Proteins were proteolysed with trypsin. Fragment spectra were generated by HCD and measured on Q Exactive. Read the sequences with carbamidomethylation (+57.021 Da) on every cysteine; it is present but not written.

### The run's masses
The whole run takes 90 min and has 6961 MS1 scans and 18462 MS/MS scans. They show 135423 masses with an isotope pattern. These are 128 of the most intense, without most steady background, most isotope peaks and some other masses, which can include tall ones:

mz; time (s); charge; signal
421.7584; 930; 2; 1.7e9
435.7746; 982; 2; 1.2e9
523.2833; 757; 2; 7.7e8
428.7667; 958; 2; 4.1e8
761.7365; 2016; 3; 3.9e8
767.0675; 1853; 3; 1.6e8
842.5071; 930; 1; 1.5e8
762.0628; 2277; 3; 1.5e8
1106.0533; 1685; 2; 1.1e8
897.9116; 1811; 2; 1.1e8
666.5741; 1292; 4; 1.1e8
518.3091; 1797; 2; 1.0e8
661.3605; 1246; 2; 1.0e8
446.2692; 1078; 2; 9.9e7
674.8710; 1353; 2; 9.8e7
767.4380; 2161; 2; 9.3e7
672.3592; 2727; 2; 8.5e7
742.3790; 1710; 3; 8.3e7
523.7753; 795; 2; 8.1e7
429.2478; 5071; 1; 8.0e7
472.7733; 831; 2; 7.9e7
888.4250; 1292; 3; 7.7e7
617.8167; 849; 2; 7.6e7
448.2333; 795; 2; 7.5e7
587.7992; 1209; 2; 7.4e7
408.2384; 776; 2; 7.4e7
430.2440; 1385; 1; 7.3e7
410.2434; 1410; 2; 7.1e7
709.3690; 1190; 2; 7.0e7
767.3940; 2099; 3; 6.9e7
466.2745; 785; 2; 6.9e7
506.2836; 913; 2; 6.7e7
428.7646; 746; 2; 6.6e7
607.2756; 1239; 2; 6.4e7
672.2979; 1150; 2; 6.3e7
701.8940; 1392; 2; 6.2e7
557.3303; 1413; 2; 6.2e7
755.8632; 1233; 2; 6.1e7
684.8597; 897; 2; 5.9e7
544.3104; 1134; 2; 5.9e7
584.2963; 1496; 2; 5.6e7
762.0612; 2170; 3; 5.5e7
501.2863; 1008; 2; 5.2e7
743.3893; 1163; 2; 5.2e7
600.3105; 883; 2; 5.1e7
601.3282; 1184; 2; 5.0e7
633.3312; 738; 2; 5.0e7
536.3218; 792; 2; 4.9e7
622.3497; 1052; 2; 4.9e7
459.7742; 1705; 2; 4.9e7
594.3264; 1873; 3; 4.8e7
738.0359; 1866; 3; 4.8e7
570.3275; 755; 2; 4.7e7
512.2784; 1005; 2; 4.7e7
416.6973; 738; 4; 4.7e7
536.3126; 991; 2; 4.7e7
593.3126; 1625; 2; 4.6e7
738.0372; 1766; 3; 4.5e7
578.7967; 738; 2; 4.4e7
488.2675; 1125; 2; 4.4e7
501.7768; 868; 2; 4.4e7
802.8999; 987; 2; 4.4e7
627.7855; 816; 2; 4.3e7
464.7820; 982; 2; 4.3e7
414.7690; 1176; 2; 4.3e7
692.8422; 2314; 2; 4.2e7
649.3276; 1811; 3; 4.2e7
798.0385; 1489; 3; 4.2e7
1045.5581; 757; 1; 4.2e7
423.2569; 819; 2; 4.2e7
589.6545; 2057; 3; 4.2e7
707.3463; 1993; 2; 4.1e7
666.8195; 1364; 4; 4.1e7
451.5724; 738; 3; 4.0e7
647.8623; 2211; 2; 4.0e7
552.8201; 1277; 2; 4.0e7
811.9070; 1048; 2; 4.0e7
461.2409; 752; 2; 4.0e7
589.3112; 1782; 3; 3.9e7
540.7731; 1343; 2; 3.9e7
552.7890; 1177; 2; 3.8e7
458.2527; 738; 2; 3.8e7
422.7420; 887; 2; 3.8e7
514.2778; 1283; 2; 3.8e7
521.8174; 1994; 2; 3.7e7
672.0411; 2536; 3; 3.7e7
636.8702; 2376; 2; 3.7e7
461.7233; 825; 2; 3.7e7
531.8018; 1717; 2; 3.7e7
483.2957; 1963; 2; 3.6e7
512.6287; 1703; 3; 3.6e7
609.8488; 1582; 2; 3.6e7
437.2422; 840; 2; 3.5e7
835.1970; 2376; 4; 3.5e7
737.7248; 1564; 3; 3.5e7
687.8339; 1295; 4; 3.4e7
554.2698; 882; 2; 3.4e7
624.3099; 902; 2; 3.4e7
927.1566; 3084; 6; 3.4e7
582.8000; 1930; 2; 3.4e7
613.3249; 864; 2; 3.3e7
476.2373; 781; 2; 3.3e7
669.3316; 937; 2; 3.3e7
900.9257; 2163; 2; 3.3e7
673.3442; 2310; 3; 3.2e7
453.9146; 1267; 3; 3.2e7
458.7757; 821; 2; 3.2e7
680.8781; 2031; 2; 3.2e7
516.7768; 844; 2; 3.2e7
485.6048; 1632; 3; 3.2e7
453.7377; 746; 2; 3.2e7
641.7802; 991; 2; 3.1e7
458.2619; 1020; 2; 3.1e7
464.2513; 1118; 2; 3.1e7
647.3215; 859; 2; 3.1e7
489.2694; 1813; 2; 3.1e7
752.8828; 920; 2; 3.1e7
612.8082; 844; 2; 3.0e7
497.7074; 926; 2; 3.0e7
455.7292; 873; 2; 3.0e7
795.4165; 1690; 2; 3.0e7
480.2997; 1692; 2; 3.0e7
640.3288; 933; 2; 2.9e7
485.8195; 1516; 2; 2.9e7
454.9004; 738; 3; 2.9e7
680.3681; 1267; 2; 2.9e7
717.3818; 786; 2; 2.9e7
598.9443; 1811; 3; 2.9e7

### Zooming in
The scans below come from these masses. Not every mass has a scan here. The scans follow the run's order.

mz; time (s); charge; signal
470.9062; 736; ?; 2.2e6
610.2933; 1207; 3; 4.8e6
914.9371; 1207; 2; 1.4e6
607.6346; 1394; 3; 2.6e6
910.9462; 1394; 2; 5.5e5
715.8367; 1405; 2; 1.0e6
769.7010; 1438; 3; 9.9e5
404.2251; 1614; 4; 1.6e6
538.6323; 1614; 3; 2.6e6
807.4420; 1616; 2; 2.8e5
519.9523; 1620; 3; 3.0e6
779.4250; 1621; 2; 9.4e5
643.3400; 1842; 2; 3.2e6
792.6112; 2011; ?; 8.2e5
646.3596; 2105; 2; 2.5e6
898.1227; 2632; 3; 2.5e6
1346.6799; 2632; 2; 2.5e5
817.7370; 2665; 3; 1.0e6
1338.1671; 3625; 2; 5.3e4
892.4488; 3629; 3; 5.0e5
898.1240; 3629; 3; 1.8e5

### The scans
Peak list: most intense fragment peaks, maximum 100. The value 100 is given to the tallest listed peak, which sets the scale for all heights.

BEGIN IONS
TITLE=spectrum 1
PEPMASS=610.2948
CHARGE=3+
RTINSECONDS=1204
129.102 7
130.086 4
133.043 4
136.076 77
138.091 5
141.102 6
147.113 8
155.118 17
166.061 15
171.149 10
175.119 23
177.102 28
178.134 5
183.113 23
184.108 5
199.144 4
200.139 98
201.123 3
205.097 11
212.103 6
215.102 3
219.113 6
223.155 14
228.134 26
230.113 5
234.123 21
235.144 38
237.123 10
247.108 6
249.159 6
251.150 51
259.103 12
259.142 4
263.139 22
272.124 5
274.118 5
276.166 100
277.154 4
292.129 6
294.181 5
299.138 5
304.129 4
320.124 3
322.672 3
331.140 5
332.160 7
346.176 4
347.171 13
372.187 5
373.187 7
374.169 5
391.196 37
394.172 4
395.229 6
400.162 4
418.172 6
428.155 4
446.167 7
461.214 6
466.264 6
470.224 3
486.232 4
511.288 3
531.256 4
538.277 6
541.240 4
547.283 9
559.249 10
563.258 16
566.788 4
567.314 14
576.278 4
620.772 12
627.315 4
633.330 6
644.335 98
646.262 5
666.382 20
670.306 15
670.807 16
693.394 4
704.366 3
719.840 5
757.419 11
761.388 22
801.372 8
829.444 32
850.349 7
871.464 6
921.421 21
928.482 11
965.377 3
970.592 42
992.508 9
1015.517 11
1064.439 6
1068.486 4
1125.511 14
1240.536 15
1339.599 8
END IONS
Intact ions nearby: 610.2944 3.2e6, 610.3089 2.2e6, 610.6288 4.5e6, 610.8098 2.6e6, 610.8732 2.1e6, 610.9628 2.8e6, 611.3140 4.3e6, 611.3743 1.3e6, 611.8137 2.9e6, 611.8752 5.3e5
Labelled peaks: 175.119 (y1 +R), 276.166 (y2 +T), 633.330 (y5 +NKD), 921.421 (y8 +CGA), 461.214 (y8 2+), 563.258 (y10 2+ +GF), 1240.536 (y11 +D), 620.772 (y11 2+), 1339.599 (y12 +V), 670.306 (y12 2+), 801.372 (y14 2+ +YV), 228.134 (b2 +NL), 391.196 (b3 +Y), 704.366 (b6 +VVD), 761.388 (b7 +G), 1068.486 (b9 +FC), 1125.511 (b10 +G), 719.840 (b13 2+ +ANK), 259.142 (y2-NH3), 373.187 (b3-H2O), 374.169 (b3-NH3), 200.139 (a2), 272.124 (internal VDG), 320.124 (internal DGF), 133.043 (immonium C(cam)), 136.076 (immonium Y), 670.807 (y12 2+ 13C)
Shortlist:
#1 NLYVVDGFCGANKDTR: almost certain

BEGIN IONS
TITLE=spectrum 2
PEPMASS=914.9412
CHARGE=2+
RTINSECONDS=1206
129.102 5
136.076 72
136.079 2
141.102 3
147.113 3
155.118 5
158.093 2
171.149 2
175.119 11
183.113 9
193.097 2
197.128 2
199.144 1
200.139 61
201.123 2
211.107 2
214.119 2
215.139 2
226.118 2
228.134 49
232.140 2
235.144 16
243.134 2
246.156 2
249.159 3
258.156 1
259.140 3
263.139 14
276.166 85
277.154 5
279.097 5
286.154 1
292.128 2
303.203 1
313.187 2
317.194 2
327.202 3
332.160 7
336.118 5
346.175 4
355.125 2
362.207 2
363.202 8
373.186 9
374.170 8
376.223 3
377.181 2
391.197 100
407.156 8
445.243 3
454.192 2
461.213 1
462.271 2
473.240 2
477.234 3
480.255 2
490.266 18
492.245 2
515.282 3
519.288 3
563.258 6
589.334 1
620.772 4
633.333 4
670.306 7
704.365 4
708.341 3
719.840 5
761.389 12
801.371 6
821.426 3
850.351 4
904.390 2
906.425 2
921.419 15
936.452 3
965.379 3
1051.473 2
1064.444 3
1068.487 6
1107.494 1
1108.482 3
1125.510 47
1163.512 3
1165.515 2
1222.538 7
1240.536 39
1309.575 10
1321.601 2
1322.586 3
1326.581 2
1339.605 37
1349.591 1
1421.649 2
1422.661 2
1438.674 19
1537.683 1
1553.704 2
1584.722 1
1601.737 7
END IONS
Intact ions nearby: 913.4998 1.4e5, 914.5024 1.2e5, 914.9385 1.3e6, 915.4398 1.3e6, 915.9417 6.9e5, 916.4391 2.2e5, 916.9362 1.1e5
Same neutral mass as scan 1, in a different charge state and at about the same time. The peaks in common include scan 1's y8, y8 2+, y10 2+, y11, y11 2+, y12, y12 2+ and y14 2+.
Labelled peaks: 175.119 (y1 +R), 276.166 (y2 +T), 519.288 (y4 +KD), 633.333 (y5 +N), 921.419 (y8 +CGA), 461.213 (y8 2+), 563.258 (y10 2+ +GF), 1240.536 (y11 +D), 620.772 (y11 2+), 1339.605 (y12 +V), 670.306 (y12 2+), 1601.737 (y14 +YV), 801.371 (y14 2+), 228.134 (b2 +NL), 391.197 (b3 +Y), 490.266 (b4 +V), 589.334 (b5 +V), 704.365 (b6 +D), 761.389 (b7 +G), 1068.487 (b9 +FC), 1125.510 (b10 +G), 1438.674 (b13 +ANK), 719.840 (b13 2+), 1553.704 (b14 +D), 158.093 (y1-NH3), 258.156 (y2-H2O), 259.140 (y2-NH3), 904.390 (y8-NH3), 1321.601 (y12-H2O), 1322.586 (y12-NH3), 1584.722 (y14-NH3), 211.107 (b2-NH3), 373.186 (b3-H2O), 374.170 (b3-NH3), 473.240 (b4-NH3), 1107.494 (b10-H2O), 1108.482 (b10-NH3), 1421.649 (b13-NH3), 200.139 (a2), 363.202 (a3), 462.271 (a4), 906.425 (precursor-NH3 2+), 171.149 (internal VV-CO), 199.144 (internal VV), 235.144 (internal YV-CO), 249.159 (internal LY-CO), 263.139 (internal YV), 277.154 (internal LY), 362.207 (internal YVV), 376.223 (internal LYV), 477.234 (internal YVVD), 136.076 (immonium Y), 1422.661 (b13-NH3 13C)
Shortlist:
#1 NLYVVDGFCGANKDTR: almost certain

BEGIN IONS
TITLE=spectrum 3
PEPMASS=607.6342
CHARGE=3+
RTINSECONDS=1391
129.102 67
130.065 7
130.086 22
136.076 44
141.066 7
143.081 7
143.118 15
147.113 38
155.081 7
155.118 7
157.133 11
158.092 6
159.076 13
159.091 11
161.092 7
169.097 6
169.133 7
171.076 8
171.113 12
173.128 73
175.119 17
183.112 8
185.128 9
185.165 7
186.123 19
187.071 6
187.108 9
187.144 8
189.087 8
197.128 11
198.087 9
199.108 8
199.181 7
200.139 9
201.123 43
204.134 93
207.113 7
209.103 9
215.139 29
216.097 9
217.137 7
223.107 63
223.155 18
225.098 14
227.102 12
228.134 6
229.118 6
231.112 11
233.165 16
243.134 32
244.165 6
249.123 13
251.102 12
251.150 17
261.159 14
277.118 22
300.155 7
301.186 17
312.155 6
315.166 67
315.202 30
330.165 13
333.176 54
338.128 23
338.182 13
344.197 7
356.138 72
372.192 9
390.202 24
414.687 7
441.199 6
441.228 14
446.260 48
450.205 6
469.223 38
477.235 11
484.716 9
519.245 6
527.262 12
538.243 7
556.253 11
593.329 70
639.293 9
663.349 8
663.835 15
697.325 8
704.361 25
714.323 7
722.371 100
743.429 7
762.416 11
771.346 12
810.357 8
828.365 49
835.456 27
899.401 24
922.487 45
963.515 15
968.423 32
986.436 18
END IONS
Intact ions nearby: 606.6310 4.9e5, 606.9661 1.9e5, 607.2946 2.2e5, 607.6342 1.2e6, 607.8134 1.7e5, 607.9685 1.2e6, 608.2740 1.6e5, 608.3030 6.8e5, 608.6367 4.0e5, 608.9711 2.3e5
Labelled peaks: 147.113 (y1 +K), 204.134 (y2 +G), 333.176 (y3 +E), 446.260 (y4 +L), 593.329 (y5 +F), 722.371 (y6 +E), 835.456 (y7 +L), 922.487 (y8 +S), 356.138 (b3 +MSH), 469.223 (b4 +I), 556.253 (b5 +S), 714.323 (b7 +TG), 771.346 (b8 +G), 828.365 (b9 +G), 414.687 (b9 2+), 899.401 (b10 +A), 450.205 (b10 2+), 986.436 (b11 +S), 129.102 (y1-H2O), 130.086 (y1-NH3), 186.123 (y2-H2O), 187.108 (y2-NH3), 315.166 (y3-H2O), 704.361 (y6-H2O), 338.128 (b3-H2O), 538.243 (b5-H2O), 639.293 (b6-H2O), 810.357 (b9-H2O), 441.199 (b10-H2O 2+), 968.423 (b11-H2O), 484.716 (b11-H2O 2+), 441.228 (a4), 141.066 (internal TG-H2O), 159.076 (internal TG), 161.092 (internal ST-CO), 171.076 (internal ST-H2O), 173.128 (internal IS-CO), 183.112 (internal IS-H2O), 187.071 (internal EG), 189.087 (internal ST), 198.087 (internal TGG-H2O), 201.123 (internal IS), 215.139 (internal LE-CO), 216.097 (internal TGG), 223.155 (internal HI-CO), 225.098 (internal SH), 233.165 (internal FL-CO), 243.134 (internal LE), 249.123 (internal EF-CO), 251.150 (internal HI), 261.159 (internal FL), 277.118 (internal EF), 300.155 (internal LEG), 312.155 (internal SLE-H2O), 330.165 (internal SLE), 338.182 (internal SHI), 372.192 (internal LEF-H2O), 390.202 (internal LEF), 477.235 (internal SLEF), 519.245 (internal EFLE)
Shortlist:
#1 MSHISTGGGASLEFLEGK: almost certain

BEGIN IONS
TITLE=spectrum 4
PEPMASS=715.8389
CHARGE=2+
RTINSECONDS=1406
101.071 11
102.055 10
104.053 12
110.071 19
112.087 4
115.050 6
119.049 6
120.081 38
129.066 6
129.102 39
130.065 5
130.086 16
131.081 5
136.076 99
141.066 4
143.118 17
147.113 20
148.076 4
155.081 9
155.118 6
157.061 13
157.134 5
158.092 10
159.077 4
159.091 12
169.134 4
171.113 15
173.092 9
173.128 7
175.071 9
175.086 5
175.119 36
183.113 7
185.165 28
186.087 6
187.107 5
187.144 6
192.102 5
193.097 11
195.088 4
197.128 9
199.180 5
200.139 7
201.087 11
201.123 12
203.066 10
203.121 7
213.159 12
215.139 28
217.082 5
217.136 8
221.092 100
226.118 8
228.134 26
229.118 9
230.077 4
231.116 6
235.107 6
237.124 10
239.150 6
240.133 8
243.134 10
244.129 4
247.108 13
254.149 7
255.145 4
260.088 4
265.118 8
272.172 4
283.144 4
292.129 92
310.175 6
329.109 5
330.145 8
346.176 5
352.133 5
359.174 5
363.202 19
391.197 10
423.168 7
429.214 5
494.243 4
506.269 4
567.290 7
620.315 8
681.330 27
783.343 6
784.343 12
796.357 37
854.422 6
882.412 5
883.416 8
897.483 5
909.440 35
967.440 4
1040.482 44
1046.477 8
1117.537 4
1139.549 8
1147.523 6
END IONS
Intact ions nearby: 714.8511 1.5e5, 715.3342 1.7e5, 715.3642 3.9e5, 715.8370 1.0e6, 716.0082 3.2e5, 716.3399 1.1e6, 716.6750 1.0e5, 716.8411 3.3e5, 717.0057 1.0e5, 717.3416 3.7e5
Labelled peaks: 175.119 (y1 +R), 567.290 (y5), 681.330 (y6 +N), 796.357 (y7 +D), 909.440 (y8 +I), 1040.482 (y9 +M), 1139.549 (y10 +V), 221.092 (b2 +YG), 292.129 (b3 +A), 391.197 (b4 +V), 158.092 (y1-NH3), 193.097 (a2), 363.202 (a4), 101.071 (internal GA-CO), 129.066 (internal GA), 131.081 (internal SA-CO), 141.066 (internal SA-H2O), 143.118 (internal AV-CO), 157.061 (internal SS-H2O), 159.077 (internal SA), 171.113 (internal AV), 175.071 (internal SS), 201.123 (internal ID-CO), 203.121 (internal VM-CO), 228.134 (internal GAV), 229.118 (internal ID), 230.077 (internal DN), 231.116 (internal VM), 359.174 (internal GAVM), 104.053 (immonium M), 112.087 (immonium R-NH3), 120.081 (immonium F), 136.076 (immonium Y)
Shortlist:
#1 YGAVMIDNSSAFR: almost certain

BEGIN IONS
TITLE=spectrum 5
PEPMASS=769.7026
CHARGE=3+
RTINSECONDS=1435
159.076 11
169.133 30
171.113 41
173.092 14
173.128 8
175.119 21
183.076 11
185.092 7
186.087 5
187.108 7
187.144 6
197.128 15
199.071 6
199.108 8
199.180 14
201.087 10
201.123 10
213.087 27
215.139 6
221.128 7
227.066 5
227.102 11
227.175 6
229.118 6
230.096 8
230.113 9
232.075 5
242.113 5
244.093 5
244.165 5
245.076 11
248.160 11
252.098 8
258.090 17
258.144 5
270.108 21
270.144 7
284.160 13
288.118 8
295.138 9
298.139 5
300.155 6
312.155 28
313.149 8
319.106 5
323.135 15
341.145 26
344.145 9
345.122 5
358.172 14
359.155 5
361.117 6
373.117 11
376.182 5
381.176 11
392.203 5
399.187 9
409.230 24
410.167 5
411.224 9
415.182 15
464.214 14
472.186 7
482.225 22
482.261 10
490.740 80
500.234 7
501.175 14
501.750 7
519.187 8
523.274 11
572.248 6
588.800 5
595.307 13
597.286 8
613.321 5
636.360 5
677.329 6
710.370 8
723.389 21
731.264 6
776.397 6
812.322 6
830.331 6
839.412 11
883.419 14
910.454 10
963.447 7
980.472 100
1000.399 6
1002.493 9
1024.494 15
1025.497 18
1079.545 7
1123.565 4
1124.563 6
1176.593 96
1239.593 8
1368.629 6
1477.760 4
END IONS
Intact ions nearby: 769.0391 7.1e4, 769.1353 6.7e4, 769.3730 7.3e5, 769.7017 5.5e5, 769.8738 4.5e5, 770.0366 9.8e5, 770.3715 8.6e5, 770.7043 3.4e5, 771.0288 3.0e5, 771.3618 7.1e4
Labelled peaks: 175.119 (y1 +R), 409.230 (y3 +PH), 523.274 (y4 +N), 636.360 (y5 +L), 723.389 (y6 +S), 883.419 (y7 +C), 980.472 (y8 +P), 490.740 (y8 2+), 1079.545 (y9 +V), 1176.593 (y10 +P), 588.800 (y10 2+), 1477.760 (y13 +STI), 201.087 (b2 +EA), 288.118 (b3 +S), 359.155 (b4 +A), 519.187 (b5 +C), 731.264 (b7 +PD), 830.331 (b8 +V), 392.203 (y3-NH3), 963.447 (y8-NH3), 482.225 (y8-NH3 2+), 183.076 (b2-H2O), 270.108 (b3-H2O), 341.145 (b4-H2O), 501.175 (b5-H2O), 812.322 (b8-H2O), 1000.399 (b10-H2O), 173.092 (a2), 159.076 (internal AS), 169.133 (internal PV-CO), 173.128 (internal SL-CO), 185.092 (internal PD-CO), 187.108 (internal VS), 187.144 (internal TI-CO), 197.128 (internal PV), 201.123 (internal SL), 213.087 (internal PD), 215.139 (internal TI), 230.096 (internal CP-CO), 230.113 (internal ASA), 232.075 (internal AC), 258.090 (internal CP), 312.155 (internal PDV), 319.106 (internal SAC), 345.122 (internal PCS), 373.117 (internal CPD), 399.187 (internal PDVS), 472.186 (internal CPDV), 500.234 (internal PDVST), 572.248 (internal PCSLN), 613.321 (internal PDVSTI)
Shortlist:
#1 EASACPDVSTIPVPCSLNPHR: almost certain

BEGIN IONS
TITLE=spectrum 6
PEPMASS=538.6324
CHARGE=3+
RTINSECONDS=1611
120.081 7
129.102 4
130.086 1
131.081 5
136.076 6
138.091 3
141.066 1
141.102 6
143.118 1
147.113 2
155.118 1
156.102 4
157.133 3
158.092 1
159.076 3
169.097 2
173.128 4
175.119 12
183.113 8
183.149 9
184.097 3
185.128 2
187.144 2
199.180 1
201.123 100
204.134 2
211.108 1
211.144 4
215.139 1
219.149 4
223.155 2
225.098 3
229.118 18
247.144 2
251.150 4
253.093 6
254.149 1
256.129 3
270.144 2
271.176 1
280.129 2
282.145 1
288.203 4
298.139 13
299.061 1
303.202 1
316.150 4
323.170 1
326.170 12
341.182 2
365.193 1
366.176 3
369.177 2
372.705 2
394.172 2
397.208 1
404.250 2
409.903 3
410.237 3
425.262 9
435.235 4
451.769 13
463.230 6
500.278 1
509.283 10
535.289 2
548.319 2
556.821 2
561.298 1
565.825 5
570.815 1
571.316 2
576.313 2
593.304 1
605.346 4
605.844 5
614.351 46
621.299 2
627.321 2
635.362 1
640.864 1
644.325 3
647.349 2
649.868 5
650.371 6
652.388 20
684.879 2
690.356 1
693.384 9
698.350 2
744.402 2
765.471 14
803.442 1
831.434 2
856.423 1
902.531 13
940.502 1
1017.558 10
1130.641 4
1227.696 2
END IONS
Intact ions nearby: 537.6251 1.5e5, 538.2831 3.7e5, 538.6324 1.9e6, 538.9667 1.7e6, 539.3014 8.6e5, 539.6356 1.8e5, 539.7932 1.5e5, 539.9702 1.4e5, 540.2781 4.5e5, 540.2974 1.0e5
Labelled peaks: 175.119 (y1 +R), 288.203 (y2 +I), 425.262 (y3 +H), 652.388 (y5 +NL), 765.471 (y6 +I), 902.531 (y7 +H), 451.769 (y7 2+), 1017.558 (y8 +D), 509.283 (y8 2+), 1130.641 (y9 +L), 565.825 (y9 2+), 1227.696 (y10 +P), 614.351 (y10 2+), 649.868 (y11 2+ +A), 693.384 (y12 2+ +S), 229.118 (b2 +DL), 316.150 (b3 +S), 158.092 (y1-NH3), 271.176 (y2-NH3), 635.362 (y5-NH3), 500.278 (y8-H2O 2+), 556.821 (y9-H2O 2+), 605.346 (y10-H2O 2+), 640.864 (y11-H2O 2+), 684.879 (y12-NH3 2+), 211.108 (b2-H2O), 298.139 (b3-H2O), 369.177 (b4-H2O), 201.123 (a2), 131.081 (internal SA-CO), 141.066 (internal SA-H2O), 141.102 (internal AP-CO), 159.076 (internal SA), 169.097 (internal AP), 183.149 (internal PL-CO), 211.144 (internal PL), 223.155 (internal HI-CO), 225.098 (internal DH-CO), 251.150 (internal HI), 253.093 (internal DH), 256.129 (internal SAP), 326.170 (internal PLD), 365.193 (internal HIN), 366.176 (internal LDH), 397.208 (internal APLD), 463.230 (internal PLDH), 576.313 (internal PLDHI), 690.356 (internal PLDHIN), 605.844 (y10-H2O 2+ 13C), 650.371 (y11 2+ 13C)
Shortlist:
#1 DLSAPLDHINLHIR: almost certain

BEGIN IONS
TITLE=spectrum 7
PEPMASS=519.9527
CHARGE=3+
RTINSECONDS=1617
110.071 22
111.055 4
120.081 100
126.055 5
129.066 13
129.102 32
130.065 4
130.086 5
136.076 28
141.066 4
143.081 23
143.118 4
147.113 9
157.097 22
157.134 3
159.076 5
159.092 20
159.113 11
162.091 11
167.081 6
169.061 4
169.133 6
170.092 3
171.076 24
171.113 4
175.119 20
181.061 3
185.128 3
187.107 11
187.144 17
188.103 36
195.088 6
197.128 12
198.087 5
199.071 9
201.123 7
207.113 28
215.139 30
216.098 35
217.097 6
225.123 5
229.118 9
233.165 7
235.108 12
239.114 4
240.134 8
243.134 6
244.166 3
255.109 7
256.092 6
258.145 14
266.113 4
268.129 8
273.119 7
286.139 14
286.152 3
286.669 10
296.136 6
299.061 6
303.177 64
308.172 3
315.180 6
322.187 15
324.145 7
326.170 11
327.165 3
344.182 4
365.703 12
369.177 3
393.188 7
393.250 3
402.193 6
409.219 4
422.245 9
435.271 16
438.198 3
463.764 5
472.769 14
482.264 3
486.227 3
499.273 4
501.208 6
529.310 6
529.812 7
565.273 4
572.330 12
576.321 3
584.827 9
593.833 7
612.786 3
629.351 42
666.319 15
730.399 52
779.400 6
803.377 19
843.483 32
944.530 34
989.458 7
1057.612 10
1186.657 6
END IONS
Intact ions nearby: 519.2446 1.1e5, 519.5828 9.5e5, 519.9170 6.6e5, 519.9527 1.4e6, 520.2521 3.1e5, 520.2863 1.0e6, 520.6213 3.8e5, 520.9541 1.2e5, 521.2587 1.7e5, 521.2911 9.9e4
Labelled peaks: 175.119 (y1 +R), 322.187 (y2 +F), 435.271 (y3 +I), 572.330 (y4 +H), 286.669 (y4 2+), 629.351 (y5 +G), 315.180 (y5 2+), 730.399 (y6 +T), 365.703 (y6 2+), 843.483 (y7 +L), 422.245 (y7 2+), 944.530 (y8 +T), 472.769 (y8 2+), 1057.612 (y9 +L), 529.310 (y9 2+), 1186.657 (y10 +E), 593.833 (y10 2+), 216.098 (b2 +NT), 273.119 (b3 +G), 463.764 (y8-H2O 2+), 584.827 (y10-H2O 2+), 198.087 (b2-H2O), 199.071 (b2-NH3), 255.109 (b3-H2O), 256.092 (b3-NH3), 188.103 (a2), 129.102 (internal GV-CO), 141.066 (internal TG-H2O), 157.097 (internal GV), 159.076 (internal TG), 187.144 (internal LT-CO), 195.088 (internal GH), 197.128 (internal LT-H2O), 201.123 (internal VE-CO), 215.139 (internal LT), 225.123 (internal EL-H2O), 229.118 (internal VE), 240.134 (internal TGV-H2O), 243.134 (internal EL), 258.145 (internal TGV), 268.129 (internal GVE-H2O), 286.139 (internal GVE), 296.136 (internal TGH), 308.172 (internal GHI), 326.170 (internal ELT-H2O), 344.182 (internal ELT), 409.219 (internal LTGH), 110.071 (immonium H), 120.081 (immonium F), 529.812 (y9 2+ 13C)
Shortlist:
#1 NTGVELTLTGHIFR: almost certain

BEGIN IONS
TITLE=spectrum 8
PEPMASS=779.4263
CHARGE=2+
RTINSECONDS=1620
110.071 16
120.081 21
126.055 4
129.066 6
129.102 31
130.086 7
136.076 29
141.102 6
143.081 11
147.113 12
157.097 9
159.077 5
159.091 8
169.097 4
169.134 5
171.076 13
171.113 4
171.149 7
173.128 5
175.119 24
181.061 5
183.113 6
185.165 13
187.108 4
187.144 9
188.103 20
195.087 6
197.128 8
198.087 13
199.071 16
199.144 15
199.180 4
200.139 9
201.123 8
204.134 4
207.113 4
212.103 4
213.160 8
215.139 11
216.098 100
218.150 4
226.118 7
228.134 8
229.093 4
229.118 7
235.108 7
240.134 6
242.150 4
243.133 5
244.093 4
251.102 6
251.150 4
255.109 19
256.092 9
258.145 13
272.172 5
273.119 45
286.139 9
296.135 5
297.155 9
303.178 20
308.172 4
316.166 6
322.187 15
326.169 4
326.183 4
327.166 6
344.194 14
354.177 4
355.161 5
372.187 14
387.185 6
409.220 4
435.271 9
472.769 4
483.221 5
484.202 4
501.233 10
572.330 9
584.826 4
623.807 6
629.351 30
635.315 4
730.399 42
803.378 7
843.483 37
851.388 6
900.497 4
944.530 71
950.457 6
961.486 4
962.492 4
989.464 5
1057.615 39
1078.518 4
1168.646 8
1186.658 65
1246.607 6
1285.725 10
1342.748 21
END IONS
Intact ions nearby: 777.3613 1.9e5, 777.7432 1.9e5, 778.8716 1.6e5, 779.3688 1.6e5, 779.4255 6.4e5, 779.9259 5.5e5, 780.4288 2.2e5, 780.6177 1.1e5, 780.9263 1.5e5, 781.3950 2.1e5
The same neutral mass as scan 7, at another charge and at about the same time. The peaks in common include scan 7's y4, y5, y6, y7, y8, y8 2+, y9 and y10.
Labelled peaks: 175.119 (y1 +R), 322.187 (y2 +F), 435.271 (y3 +I), 572.330 (y4 +H), 629.351 (y5 +G), 730.399 (y6 +T), 843.483 (y7 +L), 944.530 (y8 +T), 472.769 (y8 2+), 1057.615 (y9 +L), 1186.658 (y10 +E), 1285.725 (y11 +V), 1342.748 (y12 +G), 216.098 (b2 +NT), 273.119 (b3 +G), 372.187 (b4 +V), 501.233 (b5 +E), 1168.646 (y10-H2O), 584.826 (y10-H2O 2+), 198.087 (b2-H2O), 199.071 (b2-NH3), 255.109 (b3-H2O), 256.092 (b3-NH3), 354.177 (b4-H2O), 355.161 (b4-NH3), 483.221 (b5-H2O), 484.202 (b5-NH3), 188.103 (a2), 344.194 (a4), 129.102 (internal GV-CO), 157.097 (internal GV), 159.077 (internal TG), 187.144 (internal LT-CO), 195.087 (internal GH), 197.128 (internal LT-H2O), 201.123 (internal VE-CO), 215.139 (internal LT), 229.118 (internal VE), 240.134 (internal TGV-H2O), 243.133 (internal EL), 251.150 (internal HI), 258.145 (internal TGV), 286.139 (internal GVE), 296.135 (internal TGH), 308.172 (internal GHI), 387.185 (internal TGVE), 409.220 (internal LTGH), 110.071 (immonium H), 120.081 (immonium F)
Shortlist:
#1 NTGVELTLTGHIFR: almost certain

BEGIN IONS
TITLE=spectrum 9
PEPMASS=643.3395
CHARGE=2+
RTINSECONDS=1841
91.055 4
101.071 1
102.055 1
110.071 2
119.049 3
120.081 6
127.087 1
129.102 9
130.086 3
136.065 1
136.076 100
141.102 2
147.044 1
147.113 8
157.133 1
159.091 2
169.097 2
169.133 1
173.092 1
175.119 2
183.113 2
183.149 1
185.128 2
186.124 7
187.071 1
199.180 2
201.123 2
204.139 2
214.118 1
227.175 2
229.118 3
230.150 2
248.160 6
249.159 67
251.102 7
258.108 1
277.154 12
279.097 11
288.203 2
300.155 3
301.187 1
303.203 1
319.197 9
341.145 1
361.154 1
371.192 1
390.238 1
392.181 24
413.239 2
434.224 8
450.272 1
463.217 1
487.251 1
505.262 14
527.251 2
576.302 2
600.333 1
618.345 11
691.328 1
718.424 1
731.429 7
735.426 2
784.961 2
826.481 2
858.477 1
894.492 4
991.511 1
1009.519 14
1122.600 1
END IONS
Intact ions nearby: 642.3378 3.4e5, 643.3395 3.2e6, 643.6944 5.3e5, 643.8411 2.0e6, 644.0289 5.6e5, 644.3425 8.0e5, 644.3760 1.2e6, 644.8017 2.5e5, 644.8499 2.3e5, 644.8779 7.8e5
Labelled peaks: 147.113 (y1 +K), 248.160 (y2 +T), 319.197 (y3 +A), 434.224 (y4 +D), 505.262 (y5 +A), 618.345 (y6 +L), 731.429 (y7 +L), 894.492 (y8 +Y), 1009.519 (y9 +D), 1122.600 (y10 +I), 277.154 (b2 +YI), 392.181 (b3 +D), 129.102 (y1-H2O), 130.086 (y1-NH3), 230.150 (y2-H2O), 301.187 (y3-H2O), 487.251 (y5-H2O), 600.333 (y6-H2O), 991.511 (y9-H2O), 249.159 (a2), 157.133 (internal LA-CO), 173.092 (internal AT), 185.128 (internal LA), 187.071 (internal AD), 199.180 (internal LL-CO), 201.123 (internal ID-CO), 227.175 (internal LL), 229.118 (internal ID), 251.102 (internal DY-CO), 258.108 (internal ADA), 279.097 (internal DY), 300.155 (internal LAD), 371.192 (internal LADA), 390.238 (internal YLL), 413.239 (internal LLAD), 136.076 (immonium Y)
Shortlist:
#1 YIDYLLADATK: almost certain

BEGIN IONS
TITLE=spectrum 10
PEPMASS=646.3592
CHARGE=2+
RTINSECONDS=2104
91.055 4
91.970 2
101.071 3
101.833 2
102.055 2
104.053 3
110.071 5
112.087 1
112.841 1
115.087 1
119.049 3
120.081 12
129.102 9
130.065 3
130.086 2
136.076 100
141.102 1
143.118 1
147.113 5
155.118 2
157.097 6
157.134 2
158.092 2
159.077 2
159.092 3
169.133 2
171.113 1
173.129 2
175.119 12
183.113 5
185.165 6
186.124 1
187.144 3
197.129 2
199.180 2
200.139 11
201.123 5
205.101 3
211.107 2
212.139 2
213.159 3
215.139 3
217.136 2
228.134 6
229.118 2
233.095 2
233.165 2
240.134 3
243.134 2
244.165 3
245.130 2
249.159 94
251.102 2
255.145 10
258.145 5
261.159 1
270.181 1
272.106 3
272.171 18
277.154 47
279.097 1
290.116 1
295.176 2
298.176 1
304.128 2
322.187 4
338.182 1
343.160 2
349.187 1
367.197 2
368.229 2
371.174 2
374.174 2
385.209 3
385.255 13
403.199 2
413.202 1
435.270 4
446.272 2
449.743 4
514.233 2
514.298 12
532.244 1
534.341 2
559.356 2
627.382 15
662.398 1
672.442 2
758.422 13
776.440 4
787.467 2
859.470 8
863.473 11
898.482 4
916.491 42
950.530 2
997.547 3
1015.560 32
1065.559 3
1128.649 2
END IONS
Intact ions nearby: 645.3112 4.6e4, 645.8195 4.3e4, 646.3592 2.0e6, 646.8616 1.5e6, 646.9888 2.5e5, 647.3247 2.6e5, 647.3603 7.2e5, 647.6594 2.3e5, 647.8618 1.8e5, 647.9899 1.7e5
Labelled peaks: 175.119 (y1 +R), 272.171 (y2 +P), 385.255 (y3 +I), 514.298 (y4 +E), 627.382 (y5 +I), 758.422 (y6 +M), 859.470 (y7 +T), 916.491 (y8 +G), 1015.560 (y9 +V), 1128.649 (y10 +L), 277.154 (b2 +YL), 158.092 (y1-NH3), 255.145 (y2-NH3), 368.229 (y3-NH3), 898.482 (y8-H2O), 449.743 (y8-H2O 2+), 997.547 (y9-H2O), 249.159 (a2), 129.102 (internal VG-CO), 157.097 (internal VG), 159.077 (internal GT), 185.165 (internal LV-CO), 205.101 (internal TM-CO), 213.159 (internal LV), 215.139 (internal IE-CO), 217.136 (internal MI-CO), 233.095 (internal TM), 240.134 (internal VGT-H2O), 243.134 (internal IE), 245.130 (internal MI), 258.145 (internal VGT), 270.181 (internal LVG), 272.106 (internal GTM-H2O), 290.116 (internal GTM), 374.174 (internal MIE), 403.199 (internal GTMI), 102.055 (immonium E), 104.053 (immonium M), 112.087 (immonium R-NH3), 136.076 (immonium Y)
Shortlist:
#1 YLVGTMIEIPR: almost certain

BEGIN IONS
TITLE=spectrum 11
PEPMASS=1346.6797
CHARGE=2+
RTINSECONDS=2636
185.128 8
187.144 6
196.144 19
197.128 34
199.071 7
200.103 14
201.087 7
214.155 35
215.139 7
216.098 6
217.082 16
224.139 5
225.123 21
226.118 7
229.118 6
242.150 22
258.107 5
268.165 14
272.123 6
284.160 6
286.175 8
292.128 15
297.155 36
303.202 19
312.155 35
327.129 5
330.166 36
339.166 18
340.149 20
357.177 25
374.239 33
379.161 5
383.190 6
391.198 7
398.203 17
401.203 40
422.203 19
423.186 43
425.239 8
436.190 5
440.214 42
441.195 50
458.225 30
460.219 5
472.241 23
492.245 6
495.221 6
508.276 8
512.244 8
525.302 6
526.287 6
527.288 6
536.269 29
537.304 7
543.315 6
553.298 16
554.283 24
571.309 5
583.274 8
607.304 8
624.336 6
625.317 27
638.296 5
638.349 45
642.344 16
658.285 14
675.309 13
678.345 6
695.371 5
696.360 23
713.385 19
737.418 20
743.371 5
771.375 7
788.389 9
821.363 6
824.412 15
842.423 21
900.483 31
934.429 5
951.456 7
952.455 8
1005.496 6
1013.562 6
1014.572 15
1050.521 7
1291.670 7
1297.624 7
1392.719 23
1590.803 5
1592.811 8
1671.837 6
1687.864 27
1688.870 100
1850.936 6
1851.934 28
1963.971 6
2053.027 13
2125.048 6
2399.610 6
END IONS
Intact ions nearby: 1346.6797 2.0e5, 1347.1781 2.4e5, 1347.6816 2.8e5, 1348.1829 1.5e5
Labelled peaks: 303.202 (y3 +GVK), 374.239 (y4 +A), 537.304 (y5 +Y), 638.349 (y6 +T), 737.418 (y7 +V), 900.483 (y8 +Y), 1013.562 (y9 +L), 696.360 (y12 2+ +TNY), 1590.803 (y14 +AQ), 1687.864 (y15 +P), 1850.936 (y16 +Y), 242.150 (b2 +QI), 357.177 (b3 +D), 458.225 (b4 +T), 571.309 (b5 +L), 642.344 (b6 +A), 713.385 (b7 +A), 842.423 (b8 +E), 1005.496 (b9 +Y), 286.175 (y3-NH3), 224.139 (b2-H2O), 225.123 (b2-NH3), 339.166 (b3-H2O), 340.149 (b3-NH3), 440.214 (b4-H2O), 441.195 (b4-NH3), 553.298 (b5-H2O), 554.283 (b5-NH3), 624.336 (b6-H2O), 625.317 (b6-NH3), 695.371 (b7-H2O), 824.412 (b8-H2O), 214.155 (a2), 543.315 (a5), 185.128 (internal LA), 187.144 (internal TL-CO), 197.128 (internal TL-H2O), 199.071 (internal DT-H2O), 200.103 (internal AQ), 201.087 (internal AE), 215.139 (internal TL), 216.098 (internal TN), 217.082 (internal DT), 229.118 (internal ID), 272.123 (internal AAE), 292.128 (internal YAG), 297.155 (internal PAQ), 312.155 (internal IDT-H2O), 330.166 (internal IDT), 379.161 (internal TNY), 391.198 (internal NYL), 398.203 (internal PAQT), 401.203 (internal DTLA), 460.219 (internal YPAQ), 492.245 (internal TNYL), 512.244 (internal PAQTN), 675.309 (internal PAQTNY)
Shortlist:
#1 QIDTLAAEYPAQTNYLYVTYAGVK: almost certain

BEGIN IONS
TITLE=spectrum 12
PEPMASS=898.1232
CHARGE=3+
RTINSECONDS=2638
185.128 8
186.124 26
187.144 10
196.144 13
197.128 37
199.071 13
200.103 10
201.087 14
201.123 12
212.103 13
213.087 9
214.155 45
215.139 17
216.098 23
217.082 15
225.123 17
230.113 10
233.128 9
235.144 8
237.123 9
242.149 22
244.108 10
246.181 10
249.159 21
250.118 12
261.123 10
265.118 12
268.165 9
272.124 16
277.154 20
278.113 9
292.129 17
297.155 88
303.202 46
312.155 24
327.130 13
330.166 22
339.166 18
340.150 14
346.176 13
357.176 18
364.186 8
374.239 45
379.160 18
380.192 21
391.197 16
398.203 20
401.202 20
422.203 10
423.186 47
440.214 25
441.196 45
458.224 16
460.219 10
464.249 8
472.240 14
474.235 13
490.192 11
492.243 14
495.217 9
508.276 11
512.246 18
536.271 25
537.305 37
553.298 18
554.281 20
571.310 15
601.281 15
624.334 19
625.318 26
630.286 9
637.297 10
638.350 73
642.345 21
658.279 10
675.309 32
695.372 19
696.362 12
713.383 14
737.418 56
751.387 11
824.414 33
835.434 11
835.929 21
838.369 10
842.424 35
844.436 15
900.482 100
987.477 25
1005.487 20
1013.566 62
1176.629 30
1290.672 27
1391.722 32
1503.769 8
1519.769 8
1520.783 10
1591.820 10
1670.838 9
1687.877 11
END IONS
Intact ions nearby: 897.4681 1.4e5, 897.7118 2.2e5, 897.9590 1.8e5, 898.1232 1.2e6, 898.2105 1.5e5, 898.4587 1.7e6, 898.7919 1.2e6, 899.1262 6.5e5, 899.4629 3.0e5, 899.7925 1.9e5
The same neutral mass as scan 11, in a different charge state and at about the same time. Recurring here: scan 11's y4, y5, y6, y7, y8, y9, y12 2+ and y15.
Labelled peaks: 246.181 (y2 +VK), 303.202 (y3 +G), 374.239 (y4 +A), 537.305 (y5 +Y), 638.350 (y6 +T), 737.418 (y7 +V), 900.482 (y8 +Y), 1013.566 (y9 +L), 1176.629 (y10 +Y), 1290.672 (y11 +N), 1391.722 (y12 +T), 696.362 (y12 2+), 1519.769 (y13 +Q), 1687.877 (y15 +PA), 844.436 (y15 2+), 242.149 (b2 +QI), 357.176 (b3 +D), 458.224 (b4 +T), 571.310 (b5 +L), 642.345 (b6 +A), 713.383 (b7 +A), 842.424 (b8 +E), 1005.487 (b9 +Y), 751.387 (y13-H2O 2+), 1670.838 (y15-NH3), 835.434 (y15-H2O 2+), 835.929 (y15-NH3 2+), 225.123 (b2-NH3), 339.166 (b3-H2O), 340.150 (b3-NH3), 440.214 (b4-H2O), 441.196 (b4-NH3), 553.298 (b5-H2O), 554.281 (b5-NH3), 624.334 (b6-H2O), 625.318 (b6-NH3), 695.372 (b7-H2O), 824.414 (b8-H2O), 987.477 (b9-H2O), 214.155 (a2), 185.128 (internal LA), 187.144 (internal TL-CO), 197.128 (internal TL-H2O), 199.071 (internal DT-H2O), 200.103 (internal AQ), 201.087 (internal AE), 201.123 (internal VT), 212.103 (internal QT-H2O), 215.139 (internal TL), 216.098 (internal TN), 217.082 (internal DT), 230.113 (internal QT), 233.128 (internal YP-CO), 237.123 (internal TY-CO), 249.159 (internal YL-CO), 250.118 (internal NY-CO), 261.123 (internal YP), 265.118 (internal TY), 272.124 (internal AAE), 277.154 (internal YL), 278.113 (internal NY), 292.129 (internal YAG), 297.155 (internal PAQ), 312.155 (internal IDT-H2O), 330.166 (internal IDT), 346.176 (internal YVT-H2O), 364.186 (internal YVT), 379.160 (internal TNY), 391.197 (internal NYL), 398.203 (internal PAQT), 401.202 (internal DTLA), 460.219 (internal YPAQ), 492.243 (internal TNYL), 512.246 (internal PAQTN), 675.309 (internal PAQTNY), 1520.783 (y13 13C)
Shortlist:
#1 QIDTLAAEYPAQTNYLYVTYAGVK: almost certain

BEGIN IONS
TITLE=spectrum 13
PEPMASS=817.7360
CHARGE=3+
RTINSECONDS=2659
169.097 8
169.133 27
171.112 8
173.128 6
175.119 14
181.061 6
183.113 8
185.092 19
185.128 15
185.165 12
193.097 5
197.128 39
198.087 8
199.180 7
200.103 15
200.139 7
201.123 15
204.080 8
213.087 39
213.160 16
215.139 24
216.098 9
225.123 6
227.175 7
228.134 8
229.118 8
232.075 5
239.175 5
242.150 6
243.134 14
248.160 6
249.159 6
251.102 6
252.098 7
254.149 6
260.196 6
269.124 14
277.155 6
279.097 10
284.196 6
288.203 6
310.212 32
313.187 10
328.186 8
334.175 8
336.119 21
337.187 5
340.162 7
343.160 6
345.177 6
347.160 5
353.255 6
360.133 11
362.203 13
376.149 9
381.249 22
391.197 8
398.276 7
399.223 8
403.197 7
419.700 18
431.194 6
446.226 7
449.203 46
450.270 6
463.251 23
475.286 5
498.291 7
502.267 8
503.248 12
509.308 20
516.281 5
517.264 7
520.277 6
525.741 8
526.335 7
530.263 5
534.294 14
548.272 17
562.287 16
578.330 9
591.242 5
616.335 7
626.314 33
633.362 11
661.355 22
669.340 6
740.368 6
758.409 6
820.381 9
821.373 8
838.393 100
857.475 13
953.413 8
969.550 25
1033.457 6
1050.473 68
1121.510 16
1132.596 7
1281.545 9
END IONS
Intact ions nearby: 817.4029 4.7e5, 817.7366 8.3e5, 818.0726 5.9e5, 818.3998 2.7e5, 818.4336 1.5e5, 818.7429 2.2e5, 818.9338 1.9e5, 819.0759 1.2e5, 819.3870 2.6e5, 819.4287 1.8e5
Labelled peaks: 248.160 (y2 +TK), 362.203 (y3 +N), 463.251 (y4 +T), 626.314 (y5 +Y), 838.393 (y7 +PD), 419.700 (y7 2+), 953.413 (y8 +D), 1050.473 (y9 +P), 525.741 (y9 2+), 1121.510 (y10 +A), 1281.545 (y11 +C), 171.112 (b2 +LG), 334.175 (b3 +Y), 449.203 (b4 +D), 562.287 (b5 +I), 661.355 (b6 +V), 758.409 (b7 +P), 857.475 (b8 +V), 345.177 (y3-NH3), 446.226 (y4-NH3), 820.381 (y7-H2O), 821.373 (y7-NH3), 431.194 (b4-H2O), 534.294 (a5), 633.362 (a6), 284.196 (internal VLA), 310.212 (internal IVP), 313.187 (internal LAQ), 328.186 (internal DIV), 336.119 (internal GYD), 360.133 (internal AQC), 376.149 (internal PDY), 381.249 (internal PVLA), 509.308 (internal PVLAQ), 591.242 (internal PDYTN), 669.340 (internal PVLAQC)
Shortlist:
#1 LGYDIVPVLAQCAPDPDYTNTK picked at isotope +1: highly likely

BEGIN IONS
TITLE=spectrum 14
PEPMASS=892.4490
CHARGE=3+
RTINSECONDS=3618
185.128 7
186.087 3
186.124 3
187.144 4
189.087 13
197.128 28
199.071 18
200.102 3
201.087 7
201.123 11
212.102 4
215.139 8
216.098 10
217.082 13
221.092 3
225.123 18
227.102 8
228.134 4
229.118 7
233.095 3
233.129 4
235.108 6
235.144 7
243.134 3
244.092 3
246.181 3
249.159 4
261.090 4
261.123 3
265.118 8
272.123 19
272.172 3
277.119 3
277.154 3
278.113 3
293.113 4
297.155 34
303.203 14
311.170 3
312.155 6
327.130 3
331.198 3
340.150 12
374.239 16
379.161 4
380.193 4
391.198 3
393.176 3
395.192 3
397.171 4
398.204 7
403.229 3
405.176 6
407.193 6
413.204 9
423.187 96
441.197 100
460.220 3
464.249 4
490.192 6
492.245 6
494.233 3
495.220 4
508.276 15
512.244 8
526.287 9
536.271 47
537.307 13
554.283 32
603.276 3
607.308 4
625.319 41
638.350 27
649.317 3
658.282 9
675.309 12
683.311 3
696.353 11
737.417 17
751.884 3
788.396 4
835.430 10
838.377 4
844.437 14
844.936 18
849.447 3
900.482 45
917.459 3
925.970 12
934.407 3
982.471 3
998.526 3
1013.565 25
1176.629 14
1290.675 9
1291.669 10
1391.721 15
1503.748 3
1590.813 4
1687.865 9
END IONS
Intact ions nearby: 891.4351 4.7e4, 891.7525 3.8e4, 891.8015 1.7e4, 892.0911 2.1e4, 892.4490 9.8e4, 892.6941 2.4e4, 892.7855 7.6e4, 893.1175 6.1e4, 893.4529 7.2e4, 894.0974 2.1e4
Compared with scan 11, the neutral mass is about 17.02 Da lighter. Shared peaks include that scan's y4, y5, y6, y7, y8, y9, y14 and y15. Moved by the same mass: that scan's b2 to 225.123, b3 to 340.150, b4 to 441.197, b5 to 554.283, b6 to 625.319.
Labelled peaks: 246.181 (y2 +VK), 303.203 (y3 +G), 374.239 (y4 +A), 537.307 (y5 +Y), 638.350 (y6 +T), 737.417 (y7 +V), 900.482 (y8 +Y), 1013.565 (y9 +L), 1176.629 (y10 +Y), 1290.675 (y11 +N), 1391.721 (y12 +T), 1590.813 (y14 +AQ), 1687.865 (y15 +P), 844.437 (y15 2+), 925.970 (y16 2+ +Y), 225.123 (b2 +[Gln->pyro-Glu]-QI), 340.150 (b3 +D), 441.197 (b4 +T), 554.283 (b5 +L), 625.319 (b6 +A), 696.353 (b7 +A), 751.884 (y13-NH3 2+), 835.430 (y15-H2O 2+), 917.459 (y16-NH3 2+), 423.187 (b4-H2O), 536.271 (b5-H2O), 607.308 (b6-H2O), 197.128 (a2), 312.155 (a3), 413.204 (a4), 526.287 (a5), 185.128 (internal LA), 187.144 (internal TL-CO), 189.087 (internal DT-CO), 199.071 (internal DT-H2O), 200.102 (internal AQ), 201.087 (internal AE), 201.123 (internal VT), 215.139 (internal TL), 216.098 (internal TN), 217.082 (internal DT), 228.134 (internal AGV), 229.118 (internal ID), 233.129 (internal YP-CO), 235.108 (internal YA), 249.159 (internal YL-CO), 261.123 (internal YP), 265.118 (internal TY), 272.123 (internal AAE), 277.154 (internal YL), 278.113 (internal NY), 293.113 (internal EY), 297.155 (internal PAQ), 379.161 (internal TNY), 391.198 (internal NYL), 393.176 (internal TYAG), 398.204 (internal PAQT), 460.220 (internal YPAQ), 492.245 (internal TNYL), 512.244 (internal PAQTN), 675.309 (internal PAQTNY), 844.936 (y15 2+ 13C), 1291.669 (y11 13C)
Shortlist:
#1 [Gln->pyro-Glu]-QIDTLAAEYPAQTNYLYVTYAGVK: almost certain

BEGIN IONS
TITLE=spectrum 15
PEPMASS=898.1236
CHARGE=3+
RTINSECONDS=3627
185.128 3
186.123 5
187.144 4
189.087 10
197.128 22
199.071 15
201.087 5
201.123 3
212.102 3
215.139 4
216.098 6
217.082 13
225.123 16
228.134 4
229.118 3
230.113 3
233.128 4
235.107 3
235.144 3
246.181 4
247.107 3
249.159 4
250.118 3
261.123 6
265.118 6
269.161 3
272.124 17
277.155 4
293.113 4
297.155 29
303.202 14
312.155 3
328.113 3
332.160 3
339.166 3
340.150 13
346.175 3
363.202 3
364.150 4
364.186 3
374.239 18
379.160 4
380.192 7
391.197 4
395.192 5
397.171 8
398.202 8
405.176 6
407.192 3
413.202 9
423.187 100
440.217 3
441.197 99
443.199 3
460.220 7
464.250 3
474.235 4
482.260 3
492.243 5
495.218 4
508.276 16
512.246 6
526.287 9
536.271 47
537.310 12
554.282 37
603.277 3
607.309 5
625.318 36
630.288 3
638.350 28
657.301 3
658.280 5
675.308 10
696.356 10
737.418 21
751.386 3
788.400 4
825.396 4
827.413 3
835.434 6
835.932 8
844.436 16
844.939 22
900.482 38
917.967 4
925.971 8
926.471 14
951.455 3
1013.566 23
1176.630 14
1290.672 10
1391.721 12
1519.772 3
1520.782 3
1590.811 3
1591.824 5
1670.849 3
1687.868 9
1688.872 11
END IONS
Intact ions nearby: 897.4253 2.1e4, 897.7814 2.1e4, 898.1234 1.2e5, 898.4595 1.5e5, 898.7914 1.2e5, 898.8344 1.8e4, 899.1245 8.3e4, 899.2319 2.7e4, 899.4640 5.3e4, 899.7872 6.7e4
Same precursor as scan 12, but 16 min later. The peaks in common include that scan's y8, y9, y10, y11, y12, y13, y15 and y15 2+.
Labelled peaks: 246.181 (y2 +VK), 303.202 (y3 +G), 374.239 (y4 +A), 638.350 (y6 +TY), 737.418 (y7 +V), 900.482 (y8 +Y), 1013.566 (y9 +L), 1176.630 (y10 +Y), 1290.672 (y11 +N), 1391.721 (y12 +T), 1519.772 (y13 +Q), 1590.811 (y14 +A), 1687.868 (y15 +P), 844.436 (y15 2+), 925.971 (y16 2+ +Y), 751.386 (y13-H2O 2+), 1670.849 (y15-NH3), 835.434 (y15-H2O 2+), 835.932 (y15-NH3 2+), 225.123 (b2-NH3), 339.166 (b3-H2O), 340.150 (b3-NH3), 440.217 (b4-H2O), 441.197 (b4-NH3), 554.282 (b5-NH3), 625.318 (b6-NH3), 825.396 (b8-NH3), 185.128 (internal LA), 187.144 (internal TL-CO), 189.087 (internal DT-CO), 197.128 (internal TL-H2O), 199.071 (internal DT-H2O), 201.087 (internal AE), 201.123 (internal VT), 212.102 (internal QT-H2O), 215.139 (internal TL), 216.098 (internal TN), 217.082 (internal DT), 228.134 (internal AGV), 229.118 (internal ID), 230.113 (internal QT), 233.128 (internal YP-CO), 235.107 (internal YA), 247.107 (internal TY-H2O), 249.159 (internal YL-CO), 261.123 (internal YP), 265.118 (internal TY), 272.124 (internal AAE), 277.155 (internal YL), 293.113 (internal EY), 297.155 (internal PAQ), 332.160 (internal YPA), 346.175 (internal YVT-H2O), 364.150 (internal AEY), 364.186 (internal YVT), 379.160 (internal TNY), 391.197 (internal NYL), 398.202 (internal PAQT), 460.220 (internal YPAQ), 492.243 (internal TNYL), 512.246 (internal PAQTN), 675.308 (internal PAQTNY), 844.939 (y15 2+ 13C), 926.471 (y16 2+ 13C), 1520.782 (y13 13C), 1591.824 (y14 13C), 1688.872 (y15 13C)
Shortlist:
#1 QIDTLAAEYPAQTNYLYVTYAGVK: almost certain

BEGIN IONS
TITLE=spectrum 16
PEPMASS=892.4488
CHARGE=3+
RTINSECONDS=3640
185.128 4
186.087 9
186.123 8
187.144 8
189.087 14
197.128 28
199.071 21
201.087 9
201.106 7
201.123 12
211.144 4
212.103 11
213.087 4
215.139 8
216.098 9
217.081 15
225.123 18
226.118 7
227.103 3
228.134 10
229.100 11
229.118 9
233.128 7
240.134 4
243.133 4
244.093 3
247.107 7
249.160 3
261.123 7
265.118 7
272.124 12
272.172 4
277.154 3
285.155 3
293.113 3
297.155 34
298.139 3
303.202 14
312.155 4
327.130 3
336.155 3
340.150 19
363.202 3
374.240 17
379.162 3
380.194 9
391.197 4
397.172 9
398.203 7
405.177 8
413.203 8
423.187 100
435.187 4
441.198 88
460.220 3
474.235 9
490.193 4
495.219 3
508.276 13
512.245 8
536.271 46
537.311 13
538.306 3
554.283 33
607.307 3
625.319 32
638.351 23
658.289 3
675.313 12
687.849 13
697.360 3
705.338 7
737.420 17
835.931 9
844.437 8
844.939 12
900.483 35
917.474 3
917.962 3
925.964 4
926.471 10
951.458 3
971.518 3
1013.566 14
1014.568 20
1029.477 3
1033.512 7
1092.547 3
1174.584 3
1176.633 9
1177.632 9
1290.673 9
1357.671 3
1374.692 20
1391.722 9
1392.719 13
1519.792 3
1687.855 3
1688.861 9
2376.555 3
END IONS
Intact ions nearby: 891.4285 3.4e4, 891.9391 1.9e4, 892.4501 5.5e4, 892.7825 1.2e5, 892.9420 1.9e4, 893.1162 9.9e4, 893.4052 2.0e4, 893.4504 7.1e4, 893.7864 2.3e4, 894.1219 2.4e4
Same precursor as scan 14 and at about the same time. Recurring here: that scan's y8, y9, y10, y11, y12, y15, y15 2+ and y16 2+.
Labelled peaks: 303.202 (y3 +GVK), 374.240 (y4 +A), 638.351 (y6 +TY), 737.420 (y7 +V), 900.483 (y8 +Y), 1013.566 (y9 +L), 1176.633 (y10 +Y), 1290.673 (y11 +N), 1391.722 (y12 +T), 1519.792 (y13 +Q), 1687.855 (y15 +PA), 844.437 (y15 2+), 925.964 (y16 2+ +Y), 225.123 (b2 +[Gln->pyro-Glu]-QI), 340.150 (b3 +D), 441.198 (b4 +T), 554.283 (b5 +L), 625.319 (b6 +A), 1374.692 (y12-NH3), 687.849 (y12-NH3 2+), 835.931 (y15-NH3 2+), 423.187 (b4-H2O), 536.271 (b5-H2O), 607.307 (b6-H2O), 197.128 (a2), 312.155 (a3), 413.203 (a4), 185.128 (internal LA), 187.144 (internal TL-CO), 189.087 (internal DT-CO), 199.071 (internal DT-H2O), 201.087 (internal AE), 201.123 (internal VT), 215.139 (internal TL), 216.098 (internal TN), 217.081 (internal DT), 228.134 (internal AGV), 229.118 (internal ID), 233.128 (internal YP-CO), 247.107 (internal TY-H2O), 249.160 (internal YL-CO), 261.123 (internal YP), 265.118 (internal TY), 272.124 (internal AAE), 277.154 (internal YL), 293.113 (internal EY), 297.155 (internal PAQ), 336.155 (internal TYA), 379.162 (internal TNY), 391.197 (internal NYL), 398.203 (internal PAQT), 435.187 (internal AAEY), 460.220 (internal YPAQ), 512.245 (internal PAQTN), 675.313 (internal PAQTNY), 844.939 (y15 2+ 13C), 1177.632 (y10 13C), 1392.719 (y12 13C)
Shortlist:
#1 [Gln->pyro-Glu]-QIDTLAAEYPAQTNYLYVTYAGVK: almost certain

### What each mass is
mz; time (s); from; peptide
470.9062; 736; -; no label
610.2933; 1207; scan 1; NLYVVDGFCGANKDTR
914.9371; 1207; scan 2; NLYVVDGFCGANKDTR
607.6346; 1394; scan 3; MSHISTGGGASLEFLEGK
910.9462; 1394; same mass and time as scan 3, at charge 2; MSHISTGGGASLEFLEGK
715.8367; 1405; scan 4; YGAVMIDNSSAFR
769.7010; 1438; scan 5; EASACPDVSTIPVPCSLNPHR
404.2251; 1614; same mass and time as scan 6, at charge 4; DLSAPLDHINLHIR
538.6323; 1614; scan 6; DLSAPLDHINLHIR
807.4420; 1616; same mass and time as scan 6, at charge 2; DLSAPLDHINLHIR
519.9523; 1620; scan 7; NTGVELTLTGHIFR
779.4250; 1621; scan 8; NTGVELTLTGHIFR
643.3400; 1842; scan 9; YIDYLLADATK
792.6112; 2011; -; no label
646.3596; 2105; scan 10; YLVGTMIEIPR
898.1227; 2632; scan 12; QIDTLAAEYPAQTNYLYVTYAGVK
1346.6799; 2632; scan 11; QIDTLAAEYPAQTNYLYVTYAGVK
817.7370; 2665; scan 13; LGYDIVPVLAQCAPDPDYTNTK picked at isotope +1
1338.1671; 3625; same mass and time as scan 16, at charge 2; [Gln->pyro-Glu]-QIDTLAAEYPAQTNYLYVTYAGVK
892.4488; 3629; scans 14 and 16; [Gln->pyro-Glu]-QIDTLAAEYPAQTNYLYVTYAGVK
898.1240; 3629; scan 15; QIDTLAAEYPAQTNYLYVTYAGVK